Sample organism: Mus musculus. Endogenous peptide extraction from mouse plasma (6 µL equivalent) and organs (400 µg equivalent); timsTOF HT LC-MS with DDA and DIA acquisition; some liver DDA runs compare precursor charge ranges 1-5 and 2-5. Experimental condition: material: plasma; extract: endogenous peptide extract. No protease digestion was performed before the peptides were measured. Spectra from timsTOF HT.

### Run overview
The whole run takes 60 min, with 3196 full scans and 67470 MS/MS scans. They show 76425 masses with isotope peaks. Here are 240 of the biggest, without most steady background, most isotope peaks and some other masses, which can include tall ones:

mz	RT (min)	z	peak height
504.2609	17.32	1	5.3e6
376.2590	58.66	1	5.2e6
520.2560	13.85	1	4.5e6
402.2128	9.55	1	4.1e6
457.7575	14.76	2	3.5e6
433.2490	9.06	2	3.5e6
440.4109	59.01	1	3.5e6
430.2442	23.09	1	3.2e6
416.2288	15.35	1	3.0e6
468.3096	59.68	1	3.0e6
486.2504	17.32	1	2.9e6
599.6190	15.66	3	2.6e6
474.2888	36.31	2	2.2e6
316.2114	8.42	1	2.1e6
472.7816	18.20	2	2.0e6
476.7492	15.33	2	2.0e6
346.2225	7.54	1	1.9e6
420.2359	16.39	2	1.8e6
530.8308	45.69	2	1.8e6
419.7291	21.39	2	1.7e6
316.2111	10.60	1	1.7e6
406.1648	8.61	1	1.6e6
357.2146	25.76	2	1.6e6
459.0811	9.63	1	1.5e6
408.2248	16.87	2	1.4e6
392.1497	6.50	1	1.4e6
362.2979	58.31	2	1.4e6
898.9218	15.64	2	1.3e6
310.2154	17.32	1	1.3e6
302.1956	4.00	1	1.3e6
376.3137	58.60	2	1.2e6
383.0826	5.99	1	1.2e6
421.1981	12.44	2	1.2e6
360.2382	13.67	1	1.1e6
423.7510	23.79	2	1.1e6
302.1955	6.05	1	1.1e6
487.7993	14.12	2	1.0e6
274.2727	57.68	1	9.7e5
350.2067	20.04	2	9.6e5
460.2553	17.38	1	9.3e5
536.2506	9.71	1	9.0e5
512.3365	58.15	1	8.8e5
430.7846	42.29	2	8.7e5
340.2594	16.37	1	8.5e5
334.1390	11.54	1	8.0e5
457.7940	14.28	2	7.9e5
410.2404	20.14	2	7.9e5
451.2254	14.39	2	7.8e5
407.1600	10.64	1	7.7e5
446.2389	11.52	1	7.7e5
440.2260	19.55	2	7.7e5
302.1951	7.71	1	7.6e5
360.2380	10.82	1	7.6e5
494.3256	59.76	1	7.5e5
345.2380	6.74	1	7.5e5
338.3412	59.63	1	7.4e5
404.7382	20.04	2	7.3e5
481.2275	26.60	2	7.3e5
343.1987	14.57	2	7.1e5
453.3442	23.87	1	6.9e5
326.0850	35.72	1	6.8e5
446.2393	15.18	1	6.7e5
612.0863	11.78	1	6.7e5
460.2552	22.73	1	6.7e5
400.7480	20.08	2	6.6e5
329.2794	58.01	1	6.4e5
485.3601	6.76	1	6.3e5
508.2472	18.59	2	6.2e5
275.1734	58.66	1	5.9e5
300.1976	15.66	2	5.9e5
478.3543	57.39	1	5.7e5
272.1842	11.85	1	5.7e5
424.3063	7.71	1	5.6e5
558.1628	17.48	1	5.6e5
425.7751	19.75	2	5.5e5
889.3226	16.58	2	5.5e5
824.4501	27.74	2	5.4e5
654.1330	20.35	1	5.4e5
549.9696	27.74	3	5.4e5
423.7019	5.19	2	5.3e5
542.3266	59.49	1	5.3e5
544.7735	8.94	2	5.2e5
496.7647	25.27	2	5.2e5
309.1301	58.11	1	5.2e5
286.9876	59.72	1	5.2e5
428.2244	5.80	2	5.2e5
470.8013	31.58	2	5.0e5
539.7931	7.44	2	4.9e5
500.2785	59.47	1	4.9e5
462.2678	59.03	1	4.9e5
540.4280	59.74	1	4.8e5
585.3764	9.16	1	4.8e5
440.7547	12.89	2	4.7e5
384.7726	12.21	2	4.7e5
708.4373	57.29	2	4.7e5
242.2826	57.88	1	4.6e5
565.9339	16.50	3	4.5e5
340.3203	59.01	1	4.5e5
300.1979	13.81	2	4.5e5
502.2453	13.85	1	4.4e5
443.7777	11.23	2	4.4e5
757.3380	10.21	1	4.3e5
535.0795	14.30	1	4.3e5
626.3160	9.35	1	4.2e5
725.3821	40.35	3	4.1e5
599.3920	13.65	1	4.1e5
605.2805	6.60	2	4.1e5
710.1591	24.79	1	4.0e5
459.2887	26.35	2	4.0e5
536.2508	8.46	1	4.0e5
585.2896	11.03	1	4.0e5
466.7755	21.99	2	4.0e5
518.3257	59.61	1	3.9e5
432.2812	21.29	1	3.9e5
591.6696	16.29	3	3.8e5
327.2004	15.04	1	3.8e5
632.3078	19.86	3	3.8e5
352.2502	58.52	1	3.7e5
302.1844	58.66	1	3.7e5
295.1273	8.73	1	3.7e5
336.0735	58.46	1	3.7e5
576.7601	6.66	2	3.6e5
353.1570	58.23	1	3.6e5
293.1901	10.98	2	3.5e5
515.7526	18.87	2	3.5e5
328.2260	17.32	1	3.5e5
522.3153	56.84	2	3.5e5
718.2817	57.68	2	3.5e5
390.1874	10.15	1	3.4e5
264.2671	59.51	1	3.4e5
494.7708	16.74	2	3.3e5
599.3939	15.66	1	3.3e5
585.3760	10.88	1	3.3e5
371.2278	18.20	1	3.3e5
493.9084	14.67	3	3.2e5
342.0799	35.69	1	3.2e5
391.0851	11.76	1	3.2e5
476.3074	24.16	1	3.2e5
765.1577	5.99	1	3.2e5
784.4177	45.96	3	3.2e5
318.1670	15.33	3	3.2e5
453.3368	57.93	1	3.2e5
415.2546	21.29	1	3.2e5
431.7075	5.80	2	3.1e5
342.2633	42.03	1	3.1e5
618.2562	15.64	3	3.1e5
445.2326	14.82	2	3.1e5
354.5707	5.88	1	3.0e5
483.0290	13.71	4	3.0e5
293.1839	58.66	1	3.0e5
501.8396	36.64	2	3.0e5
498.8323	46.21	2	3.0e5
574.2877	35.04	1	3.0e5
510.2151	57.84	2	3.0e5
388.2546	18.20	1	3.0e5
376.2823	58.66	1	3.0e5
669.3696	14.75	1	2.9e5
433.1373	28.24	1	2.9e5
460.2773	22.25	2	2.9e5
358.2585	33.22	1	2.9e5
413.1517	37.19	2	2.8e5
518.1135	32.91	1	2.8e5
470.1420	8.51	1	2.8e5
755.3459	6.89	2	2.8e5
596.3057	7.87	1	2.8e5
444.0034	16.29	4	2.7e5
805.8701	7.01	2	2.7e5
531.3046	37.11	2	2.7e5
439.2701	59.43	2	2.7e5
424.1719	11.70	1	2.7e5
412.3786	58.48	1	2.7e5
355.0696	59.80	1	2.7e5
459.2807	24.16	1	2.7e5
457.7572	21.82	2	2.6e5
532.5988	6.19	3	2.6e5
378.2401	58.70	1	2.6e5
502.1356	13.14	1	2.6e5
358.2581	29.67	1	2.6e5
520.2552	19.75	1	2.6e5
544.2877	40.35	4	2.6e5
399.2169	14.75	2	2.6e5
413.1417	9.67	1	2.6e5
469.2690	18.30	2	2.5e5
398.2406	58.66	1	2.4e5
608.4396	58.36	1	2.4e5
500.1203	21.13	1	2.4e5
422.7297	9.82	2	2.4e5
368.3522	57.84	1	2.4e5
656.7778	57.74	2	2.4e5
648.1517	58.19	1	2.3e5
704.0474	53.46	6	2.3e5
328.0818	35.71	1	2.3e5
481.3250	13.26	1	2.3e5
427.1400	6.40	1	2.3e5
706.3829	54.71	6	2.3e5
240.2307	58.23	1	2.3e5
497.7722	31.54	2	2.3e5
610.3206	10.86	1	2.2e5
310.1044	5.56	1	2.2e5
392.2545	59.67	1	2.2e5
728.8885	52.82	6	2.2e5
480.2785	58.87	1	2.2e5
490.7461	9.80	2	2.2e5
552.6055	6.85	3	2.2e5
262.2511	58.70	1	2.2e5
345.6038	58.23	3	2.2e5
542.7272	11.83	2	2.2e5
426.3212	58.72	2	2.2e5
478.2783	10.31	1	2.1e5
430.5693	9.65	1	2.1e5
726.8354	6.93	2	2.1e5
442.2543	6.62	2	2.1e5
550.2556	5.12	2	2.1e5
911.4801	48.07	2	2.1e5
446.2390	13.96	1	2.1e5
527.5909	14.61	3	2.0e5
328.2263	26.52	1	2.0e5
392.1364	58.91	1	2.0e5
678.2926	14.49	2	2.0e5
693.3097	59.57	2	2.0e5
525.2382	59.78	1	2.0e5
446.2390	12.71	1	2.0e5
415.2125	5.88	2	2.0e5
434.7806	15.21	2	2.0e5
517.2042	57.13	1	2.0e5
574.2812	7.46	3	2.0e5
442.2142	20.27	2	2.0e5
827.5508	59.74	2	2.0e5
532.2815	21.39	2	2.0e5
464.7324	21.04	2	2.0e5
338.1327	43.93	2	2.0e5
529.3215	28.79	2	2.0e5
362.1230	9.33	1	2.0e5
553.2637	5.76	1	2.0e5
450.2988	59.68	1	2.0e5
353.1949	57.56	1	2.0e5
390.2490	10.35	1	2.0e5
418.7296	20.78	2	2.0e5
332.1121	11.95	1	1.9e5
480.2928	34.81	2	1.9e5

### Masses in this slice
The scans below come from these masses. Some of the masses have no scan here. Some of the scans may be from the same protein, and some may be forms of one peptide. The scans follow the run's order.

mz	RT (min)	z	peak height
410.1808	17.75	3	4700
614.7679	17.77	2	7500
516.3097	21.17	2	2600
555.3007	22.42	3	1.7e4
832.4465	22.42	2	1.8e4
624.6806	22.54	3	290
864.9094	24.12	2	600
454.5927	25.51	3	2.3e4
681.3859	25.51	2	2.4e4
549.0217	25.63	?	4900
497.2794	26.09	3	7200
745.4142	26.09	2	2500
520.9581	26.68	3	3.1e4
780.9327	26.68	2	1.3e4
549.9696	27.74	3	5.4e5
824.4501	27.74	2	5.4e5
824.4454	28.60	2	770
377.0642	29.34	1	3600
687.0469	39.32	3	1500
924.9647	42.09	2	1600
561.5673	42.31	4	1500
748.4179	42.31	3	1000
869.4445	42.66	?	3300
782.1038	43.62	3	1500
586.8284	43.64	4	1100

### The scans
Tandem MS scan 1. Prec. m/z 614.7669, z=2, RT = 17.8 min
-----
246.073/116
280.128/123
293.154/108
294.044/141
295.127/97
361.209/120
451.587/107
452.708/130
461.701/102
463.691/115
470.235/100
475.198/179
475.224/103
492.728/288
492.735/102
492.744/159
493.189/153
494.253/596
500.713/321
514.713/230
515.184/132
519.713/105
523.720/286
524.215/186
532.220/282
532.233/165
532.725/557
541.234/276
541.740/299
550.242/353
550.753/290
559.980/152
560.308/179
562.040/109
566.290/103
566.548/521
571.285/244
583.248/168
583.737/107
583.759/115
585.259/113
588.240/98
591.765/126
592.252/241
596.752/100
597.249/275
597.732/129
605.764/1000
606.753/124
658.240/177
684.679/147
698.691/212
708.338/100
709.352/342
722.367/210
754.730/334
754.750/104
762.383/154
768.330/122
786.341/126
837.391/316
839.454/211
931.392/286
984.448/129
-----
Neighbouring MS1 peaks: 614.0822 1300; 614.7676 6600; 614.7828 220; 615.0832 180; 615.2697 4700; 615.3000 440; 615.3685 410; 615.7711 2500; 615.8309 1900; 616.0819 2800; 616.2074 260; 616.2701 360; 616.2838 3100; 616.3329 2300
Assigned peaks: 280.128 (y2 +NF); 571.285 (y4 +KY); 708.338 (y5 +H); 837.391 (y6 +E); 984.448 (y7 +F); 492.735 (y7^2); 550.242 (y8^2 +D); 658.240 (b5); 786.341 (b6 +K); 475.198 (b7^2 +Y); 532.233 (b8^2 +N); 541.234 (y8-18^2); 541.740 (y8-17^2); 768.330 (b6-18); 931.392 (b7-18); 523.720 (b8-17^2); 605.764 (prec-18^2)
Possible identities:
1. EDFEHKYNF (99%)

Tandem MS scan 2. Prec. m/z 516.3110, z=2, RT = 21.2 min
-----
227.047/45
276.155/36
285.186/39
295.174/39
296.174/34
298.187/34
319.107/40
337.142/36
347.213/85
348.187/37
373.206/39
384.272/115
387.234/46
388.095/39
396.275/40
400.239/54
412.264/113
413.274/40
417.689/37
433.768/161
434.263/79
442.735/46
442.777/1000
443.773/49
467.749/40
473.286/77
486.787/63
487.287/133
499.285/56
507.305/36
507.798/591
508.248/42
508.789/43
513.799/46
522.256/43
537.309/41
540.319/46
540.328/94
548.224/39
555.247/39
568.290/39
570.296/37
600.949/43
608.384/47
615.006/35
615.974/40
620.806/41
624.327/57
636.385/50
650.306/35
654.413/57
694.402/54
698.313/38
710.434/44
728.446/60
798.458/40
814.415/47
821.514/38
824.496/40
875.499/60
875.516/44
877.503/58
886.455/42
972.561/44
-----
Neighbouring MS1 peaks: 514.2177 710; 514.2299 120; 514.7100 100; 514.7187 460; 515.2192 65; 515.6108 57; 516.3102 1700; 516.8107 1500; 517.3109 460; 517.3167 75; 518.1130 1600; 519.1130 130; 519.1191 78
Assigned peaks: 875.516 (y8); 412.264 (b4); 540.328 (b5 +Q); 710.434 (b7 +LG); 433.768 (b8^2 +R); 296.174 (b3-17); 636.385 (b6-17); 384.272 (a4); 507.305 (prec-18^2); 507.798 (prec-17^2)
Possible identities:
1. RGVVQLGRF (95%)

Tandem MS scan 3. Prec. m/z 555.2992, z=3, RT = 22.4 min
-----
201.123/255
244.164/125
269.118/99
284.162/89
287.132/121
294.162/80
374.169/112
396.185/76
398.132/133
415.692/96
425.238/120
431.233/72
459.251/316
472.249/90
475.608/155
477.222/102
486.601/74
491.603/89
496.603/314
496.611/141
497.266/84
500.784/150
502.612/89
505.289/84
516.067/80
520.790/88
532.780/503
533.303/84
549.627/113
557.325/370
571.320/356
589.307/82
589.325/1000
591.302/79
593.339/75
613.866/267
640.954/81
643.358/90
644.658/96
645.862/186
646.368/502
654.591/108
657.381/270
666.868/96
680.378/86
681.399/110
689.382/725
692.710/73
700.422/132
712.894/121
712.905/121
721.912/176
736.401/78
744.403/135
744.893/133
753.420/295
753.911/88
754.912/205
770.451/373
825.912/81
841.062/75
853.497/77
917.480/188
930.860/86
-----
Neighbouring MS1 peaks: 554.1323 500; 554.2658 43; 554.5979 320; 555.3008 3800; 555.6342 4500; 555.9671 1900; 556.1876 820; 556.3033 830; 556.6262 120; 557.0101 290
Assigned peaks: 244.164 (y2 +PK); 472.249 (y4 +NN); 571.320 (y5 +V); 770.451 (y7 +AK); 917.480 (y8 +M[Oxidation]); 459.251 (y8^2); 532.780 (y9^2 +F); 589.325 (y10^2 +L); 645.862 (y11^2 +I); 689.382 (y12^2 +S); 753.420 (y13^2 +Q); 502.612 (y13^3); 287.132 (b3 +SAQ); 374.169 (b4 +S); 500.784 (y9-64^2); 557.325 (y10-64^2); 613.866 (y11-64^2); 657.381 (y12-64^2); 680.378 (y12-18^2); 744.403 (y13-18^2); 744.893 (y13-17^2); 549.627 (prec-17^3); 201.123 (int(SI))
Possible identities:
1. SAQSILFM[Oxidation]AKVNNPK (99%)

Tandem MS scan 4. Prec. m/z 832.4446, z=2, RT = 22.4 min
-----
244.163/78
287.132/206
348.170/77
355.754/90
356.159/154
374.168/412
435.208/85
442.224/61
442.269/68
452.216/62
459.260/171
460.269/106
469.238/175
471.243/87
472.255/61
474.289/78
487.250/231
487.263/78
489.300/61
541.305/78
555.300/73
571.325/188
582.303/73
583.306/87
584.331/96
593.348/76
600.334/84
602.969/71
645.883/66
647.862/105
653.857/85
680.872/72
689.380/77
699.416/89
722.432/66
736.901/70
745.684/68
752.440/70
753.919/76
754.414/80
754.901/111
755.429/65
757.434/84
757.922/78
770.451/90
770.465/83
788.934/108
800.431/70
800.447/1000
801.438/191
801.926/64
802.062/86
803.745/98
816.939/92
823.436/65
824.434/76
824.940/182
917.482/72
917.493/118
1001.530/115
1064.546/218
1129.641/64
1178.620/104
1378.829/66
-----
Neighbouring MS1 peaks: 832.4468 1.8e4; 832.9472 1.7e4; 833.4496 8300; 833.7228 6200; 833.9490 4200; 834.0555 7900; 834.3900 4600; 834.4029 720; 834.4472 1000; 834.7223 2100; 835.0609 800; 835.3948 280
Same neutral mass as scan 3, in a different charge state and at about the same time. The peaks in common include scan 3's b3, b4, y2, y4, y5, y7, y8 and y12^2.
Assigned peaks: 244.163 (y2 +PK); 472.255 (y4 +NN); 571.325 (y5 +V); 699.416 (y6 +K); 770.451 (y7 +A); 917.482 (y8 +M[Oxidation]); 1064.546 (y9 +F); 689.380 (y12^2 +SIL); 788.934 (y14^2 +AQ); 287.132 (b3 +SAQ); 374.168 (b4 +S); 487.250 (b5 +I); 600.334 (b6 +L); 653.857 (b12^2); 680.872 (y12-17^2); 356.159 (b4-18); 469.238 (b5-18); 583.306 (b6-17); 800.447 (prec-64^2); 823.436 (prec-18^2)
Possible identities:
1. SAQSILFM[Oxidation]AKVNNPK (99%)

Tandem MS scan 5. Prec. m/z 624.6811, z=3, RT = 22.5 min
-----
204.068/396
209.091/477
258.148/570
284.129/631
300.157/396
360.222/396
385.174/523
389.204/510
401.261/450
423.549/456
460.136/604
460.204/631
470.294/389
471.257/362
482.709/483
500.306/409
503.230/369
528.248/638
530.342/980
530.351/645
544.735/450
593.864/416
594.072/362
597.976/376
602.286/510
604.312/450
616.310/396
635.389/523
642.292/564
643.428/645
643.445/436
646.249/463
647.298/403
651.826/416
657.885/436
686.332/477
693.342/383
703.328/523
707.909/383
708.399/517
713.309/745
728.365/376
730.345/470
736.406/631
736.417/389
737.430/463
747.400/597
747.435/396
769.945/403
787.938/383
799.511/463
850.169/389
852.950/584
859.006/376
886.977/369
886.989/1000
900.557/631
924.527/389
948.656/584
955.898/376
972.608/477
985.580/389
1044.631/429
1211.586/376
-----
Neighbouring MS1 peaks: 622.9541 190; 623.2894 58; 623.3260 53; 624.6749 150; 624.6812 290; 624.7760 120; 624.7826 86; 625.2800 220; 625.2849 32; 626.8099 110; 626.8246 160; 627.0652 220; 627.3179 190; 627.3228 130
Assigned peaks: 530.342 (y5); 643.428 (y6 +I); 799.511 (y8 +GV); 900.557 (y9 +T); 707.909 (y15^2); 736.417 (y16^2 +G); 886.977 (y19^2 +AET); 300.157 (b3 +VAE); 1211.586 (b14-18)
Possible identities:
1. VAETGTEAAAATGVIGGIRK (90%)

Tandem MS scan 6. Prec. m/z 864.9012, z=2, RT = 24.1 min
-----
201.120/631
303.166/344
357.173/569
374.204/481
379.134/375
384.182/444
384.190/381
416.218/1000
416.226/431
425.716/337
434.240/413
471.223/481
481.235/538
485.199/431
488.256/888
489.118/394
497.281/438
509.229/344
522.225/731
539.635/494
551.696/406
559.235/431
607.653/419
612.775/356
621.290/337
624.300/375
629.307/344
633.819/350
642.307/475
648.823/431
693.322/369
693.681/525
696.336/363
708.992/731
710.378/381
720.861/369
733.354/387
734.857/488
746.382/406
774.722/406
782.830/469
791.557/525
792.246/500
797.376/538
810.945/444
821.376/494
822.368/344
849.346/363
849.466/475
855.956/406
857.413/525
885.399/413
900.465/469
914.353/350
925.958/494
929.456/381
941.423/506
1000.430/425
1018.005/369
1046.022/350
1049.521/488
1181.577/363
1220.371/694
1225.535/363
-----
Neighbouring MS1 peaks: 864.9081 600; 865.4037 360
Assigned peaks: 374.204 (y4); 201.120 (b2 +SL); 416.218 (b4 +SQ); 642.307 (b6 +PE); 885.399 (b8 +DQ); 1000.430 (b9 +D); 357.173 (y4-17); 471.223 (y5-17); 624.300 (b6-18)
Possible identities:
1. SLSQPEDQDQINIGNA (90%)

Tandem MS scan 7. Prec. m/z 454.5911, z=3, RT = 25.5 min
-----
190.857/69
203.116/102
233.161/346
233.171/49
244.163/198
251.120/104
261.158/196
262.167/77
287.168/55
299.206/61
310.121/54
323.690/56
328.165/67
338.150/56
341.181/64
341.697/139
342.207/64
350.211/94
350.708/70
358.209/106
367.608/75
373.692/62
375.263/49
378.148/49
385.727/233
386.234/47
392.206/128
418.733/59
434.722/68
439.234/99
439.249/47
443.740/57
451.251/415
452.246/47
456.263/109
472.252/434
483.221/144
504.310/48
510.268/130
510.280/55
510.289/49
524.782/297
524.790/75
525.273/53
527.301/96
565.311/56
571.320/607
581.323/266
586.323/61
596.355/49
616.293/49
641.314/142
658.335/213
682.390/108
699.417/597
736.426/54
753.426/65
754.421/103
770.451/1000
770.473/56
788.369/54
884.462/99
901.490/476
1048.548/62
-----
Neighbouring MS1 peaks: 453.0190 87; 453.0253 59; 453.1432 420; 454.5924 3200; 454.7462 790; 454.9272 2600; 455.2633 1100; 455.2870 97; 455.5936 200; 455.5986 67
Relative to scan 4, the neutral mass is about 302.12 Da lighter. The peaks in common include that scan's y2, y4, y5, y6 and y7.
Assigned peaks: 244.163 (y2 +PK); 358.209 (y3 +N); 472.252 (y4 +N); 571.320 (y5 +V); 699.417 (y6 +K); 350.211 (y6^2); 770.451 (y7 +A); 385.727 (y7^2); 901.490 (y8 +M); 451.251 (y8^2); 1048.548 (y9 +F); 524.782 (y9^2); 581.323 (y10^2 +L); 341.181 (y3-17); 682.390 (y6-17); 341.697 (y6-17^2); 753.426 (y7-17); 884.462 (y8-17); 261.158 (int(LF)); 299.206 (int(AKV))
Possible identities:
1. SILFMAKVNNPK (99%)

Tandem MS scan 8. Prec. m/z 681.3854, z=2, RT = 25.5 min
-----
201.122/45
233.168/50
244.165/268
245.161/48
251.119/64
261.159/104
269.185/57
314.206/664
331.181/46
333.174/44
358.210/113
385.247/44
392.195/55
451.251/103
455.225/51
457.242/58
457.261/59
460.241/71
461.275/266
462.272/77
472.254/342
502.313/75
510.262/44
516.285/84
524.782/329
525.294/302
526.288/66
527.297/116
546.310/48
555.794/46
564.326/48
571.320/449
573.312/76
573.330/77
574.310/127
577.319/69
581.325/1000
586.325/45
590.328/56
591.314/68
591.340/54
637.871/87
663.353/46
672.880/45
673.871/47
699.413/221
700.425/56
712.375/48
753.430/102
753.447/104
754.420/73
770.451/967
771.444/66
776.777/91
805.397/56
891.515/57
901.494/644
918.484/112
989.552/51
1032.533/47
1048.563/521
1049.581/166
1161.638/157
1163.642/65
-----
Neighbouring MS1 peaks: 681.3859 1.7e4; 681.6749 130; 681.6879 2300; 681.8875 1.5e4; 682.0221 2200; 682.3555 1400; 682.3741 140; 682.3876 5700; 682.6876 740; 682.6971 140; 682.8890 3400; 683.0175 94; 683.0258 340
The same neutral mass as scan 7, at another charge and at about the same time. The peaks in common include that scan's y5, y6, y7, y8, y8^2, y9, y9^2 and y10^2.
Assigned peaks: 244.165 (y2 +PK); 358.210 (y3 +N); 472.254 (y4 +N); 571.320 (y5 +V); 699.413 (y6 +K); 770.451 (y7 +A); 901.494 (y8 +M); 451.251 (y8^2); 1048.563 (y9 +F); 524.782 (y9^2); 1161.638 (y10 +L); 581.325 (y10^2); 637.871 (y11^2 +I); 201.122 (b2 +SI); 314.206 (b3 +L); 461.275 (b4 +F); 663.353 (b6 +MA); 455.225 (y4-17); 753.430 (y7-17); 574.310 (b5-18); 672.880 (prec-17^2); 261.159 (int(LF)); 331.181 (int(MAK))
Possible identities:
1. SILFMAKVNNPK (99%)

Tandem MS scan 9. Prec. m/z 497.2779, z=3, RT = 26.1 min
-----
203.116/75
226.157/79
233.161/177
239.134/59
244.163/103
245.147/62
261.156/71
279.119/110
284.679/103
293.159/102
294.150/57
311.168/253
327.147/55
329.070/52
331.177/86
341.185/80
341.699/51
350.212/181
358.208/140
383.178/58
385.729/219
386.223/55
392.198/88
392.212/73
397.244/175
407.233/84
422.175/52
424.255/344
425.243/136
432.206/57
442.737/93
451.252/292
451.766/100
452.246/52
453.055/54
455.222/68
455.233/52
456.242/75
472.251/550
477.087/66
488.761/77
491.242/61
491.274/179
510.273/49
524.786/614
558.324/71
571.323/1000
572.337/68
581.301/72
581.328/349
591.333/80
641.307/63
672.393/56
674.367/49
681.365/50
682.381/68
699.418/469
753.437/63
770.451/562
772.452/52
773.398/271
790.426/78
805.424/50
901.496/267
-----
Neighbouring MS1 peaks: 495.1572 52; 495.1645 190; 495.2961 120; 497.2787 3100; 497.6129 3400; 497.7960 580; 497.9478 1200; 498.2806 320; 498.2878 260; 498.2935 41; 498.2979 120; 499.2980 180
Against scan 8, the neutral mass is about 128.06 Da heavier. Shared peaks include scan 8's y4, y5, y6, y7, y8, y8^2, y9^2 and y10^2.
Assigned peaks: 244.163 (y2 +PK); 358.208 (y3 +N); 472.251 (y4 +N); 571.323 (y5 +V); 699.418 (y6 +K); 350.212 (y6^2); 770.451 (y7 +A); 385.729 (y7^2); 901.496 (y8 +M); 451.252 (y8^2); 524.786 (y9^2 +F); 581.328 (y10^2 +L); 226.157 (y2-18); 341.185 (y3-17); 455.222 (y4-17); 682.381 (y6-17); 341.699 (y6-17^2); 753.437 (y7-17); 442.737 (y8-17^2); 311.168 (b3-18); 424.255 (b4-18); 425.243 (b4-17); 773.398 (b7-18); 491.274 (prec-18^3); 279.119 (int(FM)); 392.198 (int(LFM))
Possible identities:
1. QSILFMAKVNNPK (99%)

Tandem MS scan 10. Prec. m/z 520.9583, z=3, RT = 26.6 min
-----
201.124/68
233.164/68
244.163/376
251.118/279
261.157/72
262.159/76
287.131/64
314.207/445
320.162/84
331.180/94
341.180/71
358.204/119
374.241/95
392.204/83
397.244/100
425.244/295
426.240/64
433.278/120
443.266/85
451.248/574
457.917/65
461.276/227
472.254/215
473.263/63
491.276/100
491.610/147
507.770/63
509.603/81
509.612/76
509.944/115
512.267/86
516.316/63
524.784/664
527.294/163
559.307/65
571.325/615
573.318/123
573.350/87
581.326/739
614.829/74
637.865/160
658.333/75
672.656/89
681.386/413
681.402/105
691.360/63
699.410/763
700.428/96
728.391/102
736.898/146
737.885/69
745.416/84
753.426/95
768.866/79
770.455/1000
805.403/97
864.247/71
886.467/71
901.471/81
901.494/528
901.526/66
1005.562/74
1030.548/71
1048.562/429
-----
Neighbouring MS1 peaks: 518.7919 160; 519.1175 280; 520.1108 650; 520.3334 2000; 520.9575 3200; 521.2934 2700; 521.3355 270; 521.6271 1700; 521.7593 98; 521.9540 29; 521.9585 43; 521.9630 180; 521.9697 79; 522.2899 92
Compared with scan 9, this peptide measures about 71.04 Da heavier. Recurring here: scan 9's y4, y5, y6, y7, y8, y8^2, y9^2 and y10^2.
Assigned peaks: 244.163 (y2 +PK); 358.204 (y3 +N); 472.254 (y4 +N); 571.325 (y5 +V); 699.410 (y6 +K); 770.455 (y7 +A); 901.494 (y8 +M); 451.248 (y8^2); 1048.562 (y9 +F); 524.784 (y9^2); 581.326 (y10^2 +L); 637.865 (y11^2 +I); 681.386 (y12^2 +S); 745.416 (y13^2 +Q); 287.131 (b3 +AQS); 341.180 (y3-17); 753.426 (y7-17); 736.898 (y13-17^2); 201.124 (int(SI)); 314.207 (int(SIL)); 331.180 (int(MAK)); 374.241 (int(ILF)); 392.204 (int(LFM)); 461.276 (int(SILF))
Possible identities:
1. AQSILFMAKVNNPK (99%)

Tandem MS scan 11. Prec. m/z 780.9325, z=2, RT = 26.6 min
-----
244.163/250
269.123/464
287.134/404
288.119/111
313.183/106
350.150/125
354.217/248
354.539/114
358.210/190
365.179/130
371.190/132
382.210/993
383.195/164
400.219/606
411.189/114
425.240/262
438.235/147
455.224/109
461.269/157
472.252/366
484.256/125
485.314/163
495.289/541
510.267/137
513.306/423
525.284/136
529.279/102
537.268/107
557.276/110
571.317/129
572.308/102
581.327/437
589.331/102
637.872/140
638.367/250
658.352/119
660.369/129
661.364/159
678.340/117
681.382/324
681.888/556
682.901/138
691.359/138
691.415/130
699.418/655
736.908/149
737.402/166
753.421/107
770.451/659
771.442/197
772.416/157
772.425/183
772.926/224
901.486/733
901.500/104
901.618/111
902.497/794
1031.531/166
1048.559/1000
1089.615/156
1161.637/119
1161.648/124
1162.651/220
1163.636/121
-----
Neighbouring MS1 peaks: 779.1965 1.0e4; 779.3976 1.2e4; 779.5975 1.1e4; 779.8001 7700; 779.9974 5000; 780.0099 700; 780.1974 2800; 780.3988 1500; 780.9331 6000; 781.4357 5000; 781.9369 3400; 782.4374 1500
The same neutral mass as scan 10, at another charge and at about the same time. The peaks in common include scan 10's y5, y6, y7, y8, y9, y10^2, y11^2 and y12^2.
Assigned peaks: 244.163 (y2 +PK); 358.210 (y3 +N); 472.252 (y4 +N); 571.317 (y5 +V); 699.418 (y6 +K); 770.451 (y7 +A); 901.486 (y8 +M); 1048.559 (y9 +F); 1161.648 (y10 +L); 581.327 (y10^2); 637.872 (y11^2 +I); 681.382 (y12^2 +S); 287.134 (b3 +AQS); 400.219 (b4 +I); 513.306 (b5 +L); 660.369 (b6 +F); 1089.615 (b10); 455.224 (y4-17); 753.421 (y7-17); 1031.531 (y9-17); 736.908 (y13-17^2); 269.123 (b3-18); 382.210 (b4-18); 383.195 (b4-17); 495.289 (b5-18); 772.416 (prec-17^2); 902.497 (y8 M+1)
Possible identities:
1. AQSILFMAKVNNPK (99%)

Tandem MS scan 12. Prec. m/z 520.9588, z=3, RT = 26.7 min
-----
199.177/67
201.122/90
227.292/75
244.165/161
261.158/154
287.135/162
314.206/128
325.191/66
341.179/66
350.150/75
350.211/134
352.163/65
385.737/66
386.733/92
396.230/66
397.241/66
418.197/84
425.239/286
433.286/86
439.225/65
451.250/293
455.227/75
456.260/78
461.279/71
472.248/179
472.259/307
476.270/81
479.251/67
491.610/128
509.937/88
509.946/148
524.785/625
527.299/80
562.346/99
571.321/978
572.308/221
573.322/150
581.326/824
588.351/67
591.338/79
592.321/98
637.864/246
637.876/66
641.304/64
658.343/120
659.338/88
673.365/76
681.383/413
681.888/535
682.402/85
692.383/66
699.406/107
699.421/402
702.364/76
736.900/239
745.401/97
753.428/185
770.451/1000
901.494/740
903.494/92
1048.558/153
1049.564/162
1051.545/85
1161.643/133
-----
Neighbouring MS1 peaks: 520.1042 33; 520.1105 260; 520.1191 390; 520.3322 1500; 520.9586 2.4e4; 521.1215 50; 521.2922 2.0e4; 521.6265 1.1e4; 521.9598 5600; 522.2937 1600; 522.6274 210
The same precursor as scan 10 and at about the same time. Shared peaks include that scan's y7, y8, y8^2, y9, y9^2, y10^2, y11^2 and y12^2.
Assigned peaks: 244.165 (y2 +PK); 472.248 (y4 +NN); 571.321 (y5 +V); 699.421 (y6 +K); 350.211 (y6^2); 770.451 (y7 +A); 901.494 (y8 +M); 451.250 (y8^2); 1048.558 (y9 +F); 524.785 (y9^2); 1161.643 (y10 +L); 581.326 (y10^2); 637.864 (y11^2 +I); 681.383 (y12^2 +S); 287.135 (b3 +AQS); 341.179 (y3-17); 455.227 (y4-17); 753.428 (y7-17); 736.900 (y13-17^2); 201.122 (int(SI)); 261.158 (int(LF)); 314.206 (int(SIL)); 350.150 (int(FMA)); 456.260 (int(KVNN)); 681.888 (y12^2 M+1); 1049.564 (y9 M+1)
Possible identities:
1. AQSILFMAKVNNPK (99%)

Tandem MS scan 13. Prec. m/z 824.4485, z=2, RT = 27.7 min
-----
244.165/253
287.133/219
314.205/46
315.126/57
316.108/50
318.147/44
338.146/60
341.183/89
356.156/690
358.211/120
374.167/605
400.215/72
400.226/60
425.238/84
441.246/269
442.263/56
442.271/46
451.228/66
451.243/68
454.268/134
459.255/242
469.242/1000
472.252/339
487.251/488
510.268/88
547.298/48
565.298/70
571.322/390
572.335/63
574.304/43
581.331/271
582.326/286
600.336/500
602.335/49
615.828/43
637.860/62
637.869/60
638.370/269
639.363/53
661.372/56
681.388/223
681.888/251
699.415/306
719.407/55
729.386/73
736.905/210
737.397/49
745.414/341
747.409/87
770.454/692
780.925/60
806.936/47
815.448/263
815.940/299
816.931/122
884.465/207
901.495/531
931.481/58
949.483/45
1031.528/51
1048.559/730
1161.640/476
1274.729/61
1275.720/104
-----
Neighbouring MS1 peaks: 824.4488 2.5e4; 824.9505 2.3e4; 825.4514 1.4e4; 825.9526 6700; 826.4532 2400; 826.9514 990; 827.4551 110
Compared with scan 4, this peptide measures about 15.99 Da lighter. Shared peaks include that scan's b4, b5, b6, y2, y4, y5, y6 and y7. Shifted by that mass, divided by the ion's charge: scan 4's y8 to 901.495, y9 to 1048.559, y12^2 to 681.388, y14^2 to 780.925.
Assigned peaks: 244.165 (y2 +PK); 358.211 (y3 +N); 472.252 (y4 +N); 571.322 (y5 +V); 699.415 (y6 +K); 770.454 (y7 +A); 901.495 (y8 +M); 1048.559 (y9 +F); 1161.640 (y10 +L); 581.331 (y10^2); 1274.729 (y11 +I); 637.869 (y11^2); 681.388 (y12^2 +S); 745.414 (y13^2 +Q); 780.925 (y14^2 +A); 287.133 (b3 +SAQ); 374.167 (b4 +S); 487.251 (b5 +I); 600.336 (b6 +L); 747.409 (b7 +F); 949.483 (b9 +MA); 341.183 (y3-17); 884.465 (y8-17); 1031.528 (y9-17); 736.905 (y13-17^2); 356.156 (b4-18); 469.242 (b5-18); 582.326 (b6-18); 729.386 (b7-18); 931.481 (b9-18); 459.255 (a5); 719.407 (a7); 815.448 (prec-18^2); 815.940 (prec-17^2); 314.205 (int(SIL)); 681.888 (y12^2 M+1)
Possible identities:
1. SAQSILFMAKVNNPK (99%)

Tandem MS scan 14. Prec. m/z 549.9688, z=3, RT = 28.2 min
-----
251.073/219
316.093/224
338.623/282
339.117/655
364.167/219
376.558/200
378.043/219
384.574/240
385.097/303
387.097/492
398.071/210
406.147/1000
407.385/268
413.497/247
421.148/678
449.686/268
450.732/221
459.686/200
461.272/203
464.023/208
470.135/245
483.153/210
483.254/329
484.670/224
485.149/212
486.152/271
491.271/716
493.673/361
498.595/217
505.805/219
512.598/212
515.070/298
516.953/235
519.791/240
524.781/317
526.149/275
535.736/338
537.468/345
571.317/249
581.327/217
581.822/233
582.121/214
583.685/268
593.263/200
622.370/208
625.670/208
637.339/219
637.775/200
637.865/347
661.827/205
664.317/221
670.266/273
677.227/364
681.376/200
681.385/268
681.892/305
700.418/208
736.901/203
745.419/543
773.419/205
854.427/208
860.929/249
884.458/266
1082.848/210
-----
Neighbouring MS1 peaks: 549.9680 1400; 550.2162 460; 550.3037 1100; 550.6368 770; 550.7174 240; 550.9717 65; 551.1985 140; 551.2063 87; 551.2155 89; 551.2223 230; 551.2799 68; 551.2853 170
The same neutral mass as scan 13, in a different charge state. The peaks in common include scan 13's y5, y10^2, y11^2, y12^2 and y13^2.
Assigned peaks: 571.317 (y5); 524.781 (y9^2); 581.327 (y10^2 +L); 637.865 (y11^2 +I); 681.385 (y12^2 +S); 745.419 (y13^2 +Q); 884.458 (y8-17); 736.901 (y13-17^2); 637.339 (b12-17^2); 681.892 (y12^2 M+1)
Possible identities:
1. SAQSILFMAKVNNPK (90%)

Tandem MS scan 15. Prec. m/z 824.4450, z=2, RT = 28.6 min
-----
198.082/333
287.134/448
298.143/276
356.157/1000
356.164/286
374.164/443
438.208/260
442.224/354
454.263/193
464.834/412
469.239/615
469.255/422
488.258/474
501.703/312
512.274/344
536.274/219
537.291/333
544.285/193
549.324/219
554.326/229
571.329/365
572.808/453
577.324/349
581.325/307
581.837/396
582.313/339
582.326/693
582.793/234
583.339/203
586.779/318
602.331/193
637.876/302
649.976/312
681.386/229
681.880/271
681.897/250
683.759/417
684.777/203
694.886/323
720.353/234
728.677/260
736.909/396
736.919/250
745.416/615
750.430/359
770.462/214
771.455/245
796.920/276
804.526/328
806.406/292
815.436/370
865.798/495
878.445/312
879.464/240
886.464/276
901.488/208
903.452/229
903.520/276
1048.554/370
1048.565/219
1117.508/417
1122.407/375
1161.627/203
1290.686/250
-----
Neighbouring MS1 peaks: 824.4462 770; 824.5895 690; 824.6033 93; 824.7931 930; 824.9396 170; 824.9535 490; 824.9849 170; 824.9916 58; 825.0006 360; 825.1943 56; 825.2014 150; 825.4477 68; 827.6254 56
The same precursor as scan 13. Shared peaks include scan 13's y7, y8, y9, y10, y10^2, y11^2, y12^2 and y13^2.
Assigned peaks: 571.329 (y5); 770.462 (y7 +AK); 901.488 (y8 +M); 1048.565 (y9 +F); 1161.627 (y10 +L); 581.325 (y10^2); 637.876 (y11^2 +I); 681.386 (y12^2 +S); 745.416 (y13^2 +Q); 287.134 (b3 +SAQ); 374.164 (b4 +S); 878.445 (b8); 1290.686 (b12); 572.808 (y10-17^2); 736.909 (y13-17^2); 356.157 (b4-18); 469.239 (b5-18); 582.326 (b6-18); 815.436 (prec-18^2)
Possible identities:
1. SAQSILFMAKVNNPK (99%)

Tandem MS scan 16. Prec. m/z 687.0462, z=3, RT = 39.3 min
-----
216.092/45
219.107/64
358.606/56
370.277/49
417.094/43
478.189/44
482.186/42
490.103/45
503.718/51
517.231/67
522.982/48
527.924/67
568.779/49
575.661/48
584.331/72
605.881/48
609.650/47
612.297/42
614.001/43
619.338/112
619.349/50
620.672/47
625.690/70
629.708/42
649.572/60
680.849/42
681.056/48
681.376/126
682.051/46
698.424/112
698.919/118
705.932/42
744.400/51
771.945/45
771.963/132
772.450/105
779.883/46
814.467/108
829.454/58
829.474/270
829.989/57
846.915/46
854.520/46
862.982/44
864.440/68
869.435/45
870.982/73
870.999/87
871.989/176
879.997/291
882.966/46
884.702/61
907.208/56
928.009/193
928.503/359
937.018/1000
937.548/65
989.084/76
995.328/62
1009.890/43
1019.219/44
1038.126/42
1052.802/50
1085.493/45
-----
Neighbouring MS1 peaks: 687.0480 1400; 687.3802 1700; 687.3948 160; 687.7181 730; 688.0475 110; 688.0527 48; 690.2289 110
Assigned peaks: 698.424 (y12^2); 771.963 (y13^2 +F); 829.474 (y14^2 +D); 879.997 (y15^2 +T); 937.018 (y16^2 +N); 517.231 (b5); 870.982 (y15-18^2); 928.009 (y16-18^2); 928.503 (y16-17^2); 681.376 (prec-17^3); 698.919 (y12^2 M+1)
Possible identities:
1. SVNTDFAFSLYKKLALKN (90%)

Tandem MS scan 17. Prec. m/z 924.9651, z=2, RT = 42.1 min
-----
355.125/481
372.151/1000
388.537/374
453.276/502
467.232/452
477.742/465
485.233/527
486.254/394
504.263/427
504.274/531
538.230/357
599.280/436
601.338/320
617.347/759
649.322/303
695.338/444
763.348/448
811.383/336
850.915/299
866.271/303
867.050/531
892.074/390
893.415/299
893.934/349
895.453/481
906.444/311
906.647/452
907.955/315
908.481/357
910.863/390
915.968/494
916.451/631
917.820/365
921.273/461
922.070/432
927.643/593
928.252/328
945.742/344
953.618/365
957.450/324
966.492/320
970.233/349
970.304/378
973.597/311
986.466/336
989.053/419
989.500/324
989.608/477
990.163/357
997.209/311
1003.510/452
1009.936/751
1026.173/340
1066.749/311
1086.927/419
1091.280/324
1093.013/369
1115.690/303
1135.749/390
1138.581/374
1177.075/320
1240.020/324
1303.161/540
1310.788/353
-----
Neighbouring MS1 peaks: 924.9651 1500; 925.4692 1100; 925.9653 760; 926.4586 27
Assigned peaks: 504.263 (y4); 617.347 (y5 +I); 895.453 (y7 +MF); 966.492 (y8 +A); 372.151 (b3 +QDQ); 485.233 (b4 +I); 599.280 (b5 +N); 486.254 (y4-18); 355.125 (b3-17); 695.338 (b6-17); 916.451 (prec-17^2)
Possible identities:
1. QDQINIGNAMFIEKDL (90%)

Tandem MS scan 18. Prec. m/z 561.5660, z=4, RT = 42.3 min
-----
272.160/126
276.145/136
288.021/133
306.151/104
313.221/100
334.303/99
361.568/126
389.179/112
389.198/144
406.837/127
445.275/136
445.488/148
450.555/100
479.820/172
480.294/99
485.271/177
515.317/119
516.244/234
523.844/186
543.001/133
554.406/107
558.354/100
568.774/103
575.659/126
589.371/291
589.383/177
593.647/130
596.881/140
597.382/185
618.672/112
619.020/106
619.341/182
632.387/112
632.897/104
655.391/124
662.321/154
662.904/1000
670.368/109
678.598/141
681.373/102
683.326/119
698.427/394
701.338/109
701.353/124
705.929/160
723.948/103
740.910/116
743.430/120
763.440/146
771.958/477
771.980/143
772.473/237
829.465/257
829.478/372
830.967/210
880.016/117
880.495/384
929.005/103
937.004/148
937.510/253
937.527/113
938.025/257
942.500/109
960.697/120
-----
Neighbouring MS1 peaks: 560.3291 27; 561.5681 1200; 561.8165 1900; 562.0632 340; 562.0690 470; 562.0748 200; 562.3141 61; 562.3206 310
Relative to scan 16, this peptide measures about 184.12 Da heavier. Recurring here: scan 16's y12^2, y13^2, y14^2 and y16^2. Moved by the same mass: scan 16's b5 to 701.353 (b7 here).
Assigned peaks: 445.275 (y4); 558.354 (y5 +L); 589.371 (y10^2); 662.904 (y11^2 +F); 698.427 (y12^2 +A); 771.958 (y13^2 +F); 829.465 (y14^2 +D); 937.004 (y16^2 +NT); 272.160 (b3 +LAS); 485.271 (b5 +VN); 701.353 (b7 +TD); 763.440 (y13-17^2); 683.326 (b7-18); 313.221 (int(KLA)); 937.510 (y16^2 M+1)
Possible identities:
1. LASVNTDFAFSLYKKLALKN (99%)

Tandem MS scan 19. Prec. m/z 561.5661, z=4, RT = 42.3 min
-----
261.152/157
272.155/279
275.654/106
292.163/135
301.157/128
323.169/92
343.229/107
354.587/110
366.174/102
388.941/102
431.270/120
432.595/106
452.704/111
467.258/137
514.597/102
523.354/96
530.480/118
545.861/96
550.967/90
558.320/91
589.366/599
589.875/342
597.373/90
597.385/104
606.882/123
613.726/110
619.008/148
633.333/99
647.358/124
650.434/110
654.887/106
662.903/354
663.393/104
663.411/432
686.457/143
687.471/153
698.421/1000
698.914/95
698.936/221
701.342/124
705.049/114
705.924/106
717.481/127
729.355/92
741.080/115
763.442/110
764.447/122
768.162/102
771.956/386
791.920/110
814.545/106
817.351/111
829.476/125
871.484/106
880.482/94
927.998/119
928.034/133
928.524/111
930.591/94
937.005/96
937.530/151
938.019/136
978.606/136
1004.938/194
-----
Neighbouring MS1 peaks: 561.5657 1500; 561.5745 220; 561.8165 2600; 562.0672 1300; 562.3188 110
Same precursor as scan 18 and at about the same time. The peaks in common include scan 18's b7, y10^2, y11^2, y12^2, y13^2, y14^2 and y16^2.
Assigned peaks: 261.152 (y2 +KN); 686.457 (y6); 814.545 (y7 +K); 545.861 (y9^2 +LY); 589.366 (y10^2 +S); 662.903 (y11^2 +F); 698.421 (y12^2 +A); 771.956 (y13^2 +F); 829.476 (y14^2 +D); 937.005 (y16^2 +NT); 701.342 (b7); 763.442 (y13-17^2); 871.484 (y15-17^2); 927.998 (y16-18^2); 467.258 (b5-18); 663.411 (y11^2 M+1)
Possible identities:
1. LASVNTDFAFSLYKKLALKN (99%)

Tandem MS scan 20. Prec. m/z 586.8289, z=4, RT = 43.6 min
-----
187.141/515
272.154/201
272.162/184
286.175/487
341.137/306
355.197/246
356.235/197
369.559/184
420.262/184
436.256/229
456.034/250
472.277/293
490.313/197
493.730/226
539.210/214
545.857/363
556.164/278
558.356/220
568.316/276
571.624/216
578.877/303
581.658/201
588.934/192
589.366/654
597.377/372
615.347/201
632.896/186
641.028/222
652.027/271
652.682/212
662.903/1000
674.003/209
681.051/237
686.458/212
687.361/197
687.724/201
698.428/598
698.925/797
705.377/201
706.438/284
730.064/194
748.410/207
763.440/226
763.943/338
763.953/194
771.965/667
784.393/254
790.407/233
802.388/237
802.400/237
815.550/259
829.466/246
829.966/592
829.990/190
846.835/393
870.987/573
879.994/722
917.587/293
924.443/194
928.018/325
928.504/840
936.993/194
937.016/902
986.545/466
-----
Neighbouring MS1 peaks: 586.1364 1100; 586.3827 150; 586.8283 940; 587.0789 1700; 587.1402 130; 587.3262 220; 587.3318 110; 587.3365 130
Relative to scan 19, the neutral mass is about 101.05 Da heavier. The peaks in common include scan 19's y6, y9^2, y10^2, y11^2, y12^2, y13^2, y14^2 and y16^2. Moved by the same mass: that scan's b7 to 802.388 (b8 here).
Assigned peaks: 558.356 (y5); 686.458 (y6 +K); 545.857 (y9^2 +LYK); 589.366 (y10^2 +S); 662.903 (y11^2 +F); 698.428 (y12^2 +A); 771.965 (y13^2 +F); 829.466 (y14^2 +D); 879.994 (y15^2 +T); 937.016 (y16^2 +N); 986.545 (y17^2 +V); 748.410 (y20^3 +LAS); 286.175 (b3 +TLA); 472.277 (b5 +SV); 687.361 (b7 +NT); 802.388 (b8 +D); 763.440 (y13-17^2); 870.987 (y15-18^2); 928.018 (y16-18^2); 928.504 (y16-17^2); 355.197 (b4-18); 568.316 (b6-18); 784.393 (b8-18); 187.141 (a2); 272.162 (int(LAS)); 420.262 (int(YKK)); 698.925 (y12^2 M+1); 763.943 (y13-17^2 M+1)
Possible identities:
1. TLASVNTDFAFSLYKKLALKN (99%)

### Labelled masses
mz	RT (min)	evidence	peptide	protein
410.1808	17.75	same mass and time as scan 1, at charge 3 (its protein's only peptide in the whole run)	EDFEHKYNF	Kri1 (rests on one peptide)
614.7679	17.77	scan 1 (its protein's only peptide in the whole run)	EDFEHKYNF	Kri1 (rests on one peptide)
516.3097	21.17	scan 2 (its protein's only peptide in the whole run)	RGVVQLGRF	C9 (rests on one peptide)
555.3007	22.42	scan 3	SAQSILFM[Oxidation]AKVNNPK	Serpina3k
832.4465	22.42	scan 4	SAQSILFM[Oxidation]AKVNNPK	Serpina3k
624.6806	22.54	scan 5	VAETGTEAAAATGVIGGIRK	Serpina3k
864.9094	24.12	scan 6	SLSQPEDQDQINIGNA	Serpina3k
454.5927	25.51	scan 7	SILFMAKVNNPK	Serpina3k
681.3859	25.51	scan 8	SILFMAKVNNPK	Serpina3k
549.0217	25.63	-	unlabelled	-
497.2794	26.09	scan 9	QSILFMAKVNNPK	Serpina3k
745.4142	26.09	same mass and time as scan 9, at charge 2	QSILFMAKVNNPK	Serpina3k
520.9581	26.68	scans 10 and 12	AQSILFMAKVNNPK	Serpina3k
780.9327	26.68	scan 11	AQSILFMAKVNNPK	Serpina3k
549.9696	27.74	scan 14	SAQSILFMAKVNNPK	Serpina3k
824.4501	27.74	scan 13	SAQSILFMAKVNNPK	Serpina3k
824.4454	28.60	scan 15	SAQSILFMAKVNNPK	Serpina3k
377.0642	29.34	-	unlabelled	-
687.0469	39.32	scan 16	SVNTDFAFSLYKKLALKN	Serpina3k
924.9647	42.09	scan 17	QDQINIGNAMFIEKDL	Serpina3k (or a close relative)
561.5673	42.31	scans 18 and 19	LASVNTDFAFSLYKKLALKN	Serpina3k
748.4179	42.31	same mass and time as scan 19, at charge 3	LASVNTDFAFSLYKKLALKN	Serpina3k
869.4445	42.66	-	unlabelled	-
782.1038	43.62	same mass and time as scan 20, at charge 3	TLASVNTDFAFSLYKKLALKN	Serpina3k
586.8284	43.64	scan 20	TLASVNTDFAFSLYKKLALKN	Serpina3k

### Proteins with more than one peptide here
- Scans 3, 4, 5, 6, 7, 8, 9, 10, 11, 12, 13, 14, 15, 16, 17, 18, 19 and 20: 10 peptides of Serine protease inhibitor A3K (Serpina3k, P07759). These scans cover residues 47-67, 124-146, 365-384 and 404-418 of its 418 residues. 1 of the peptides could also come from a close relative.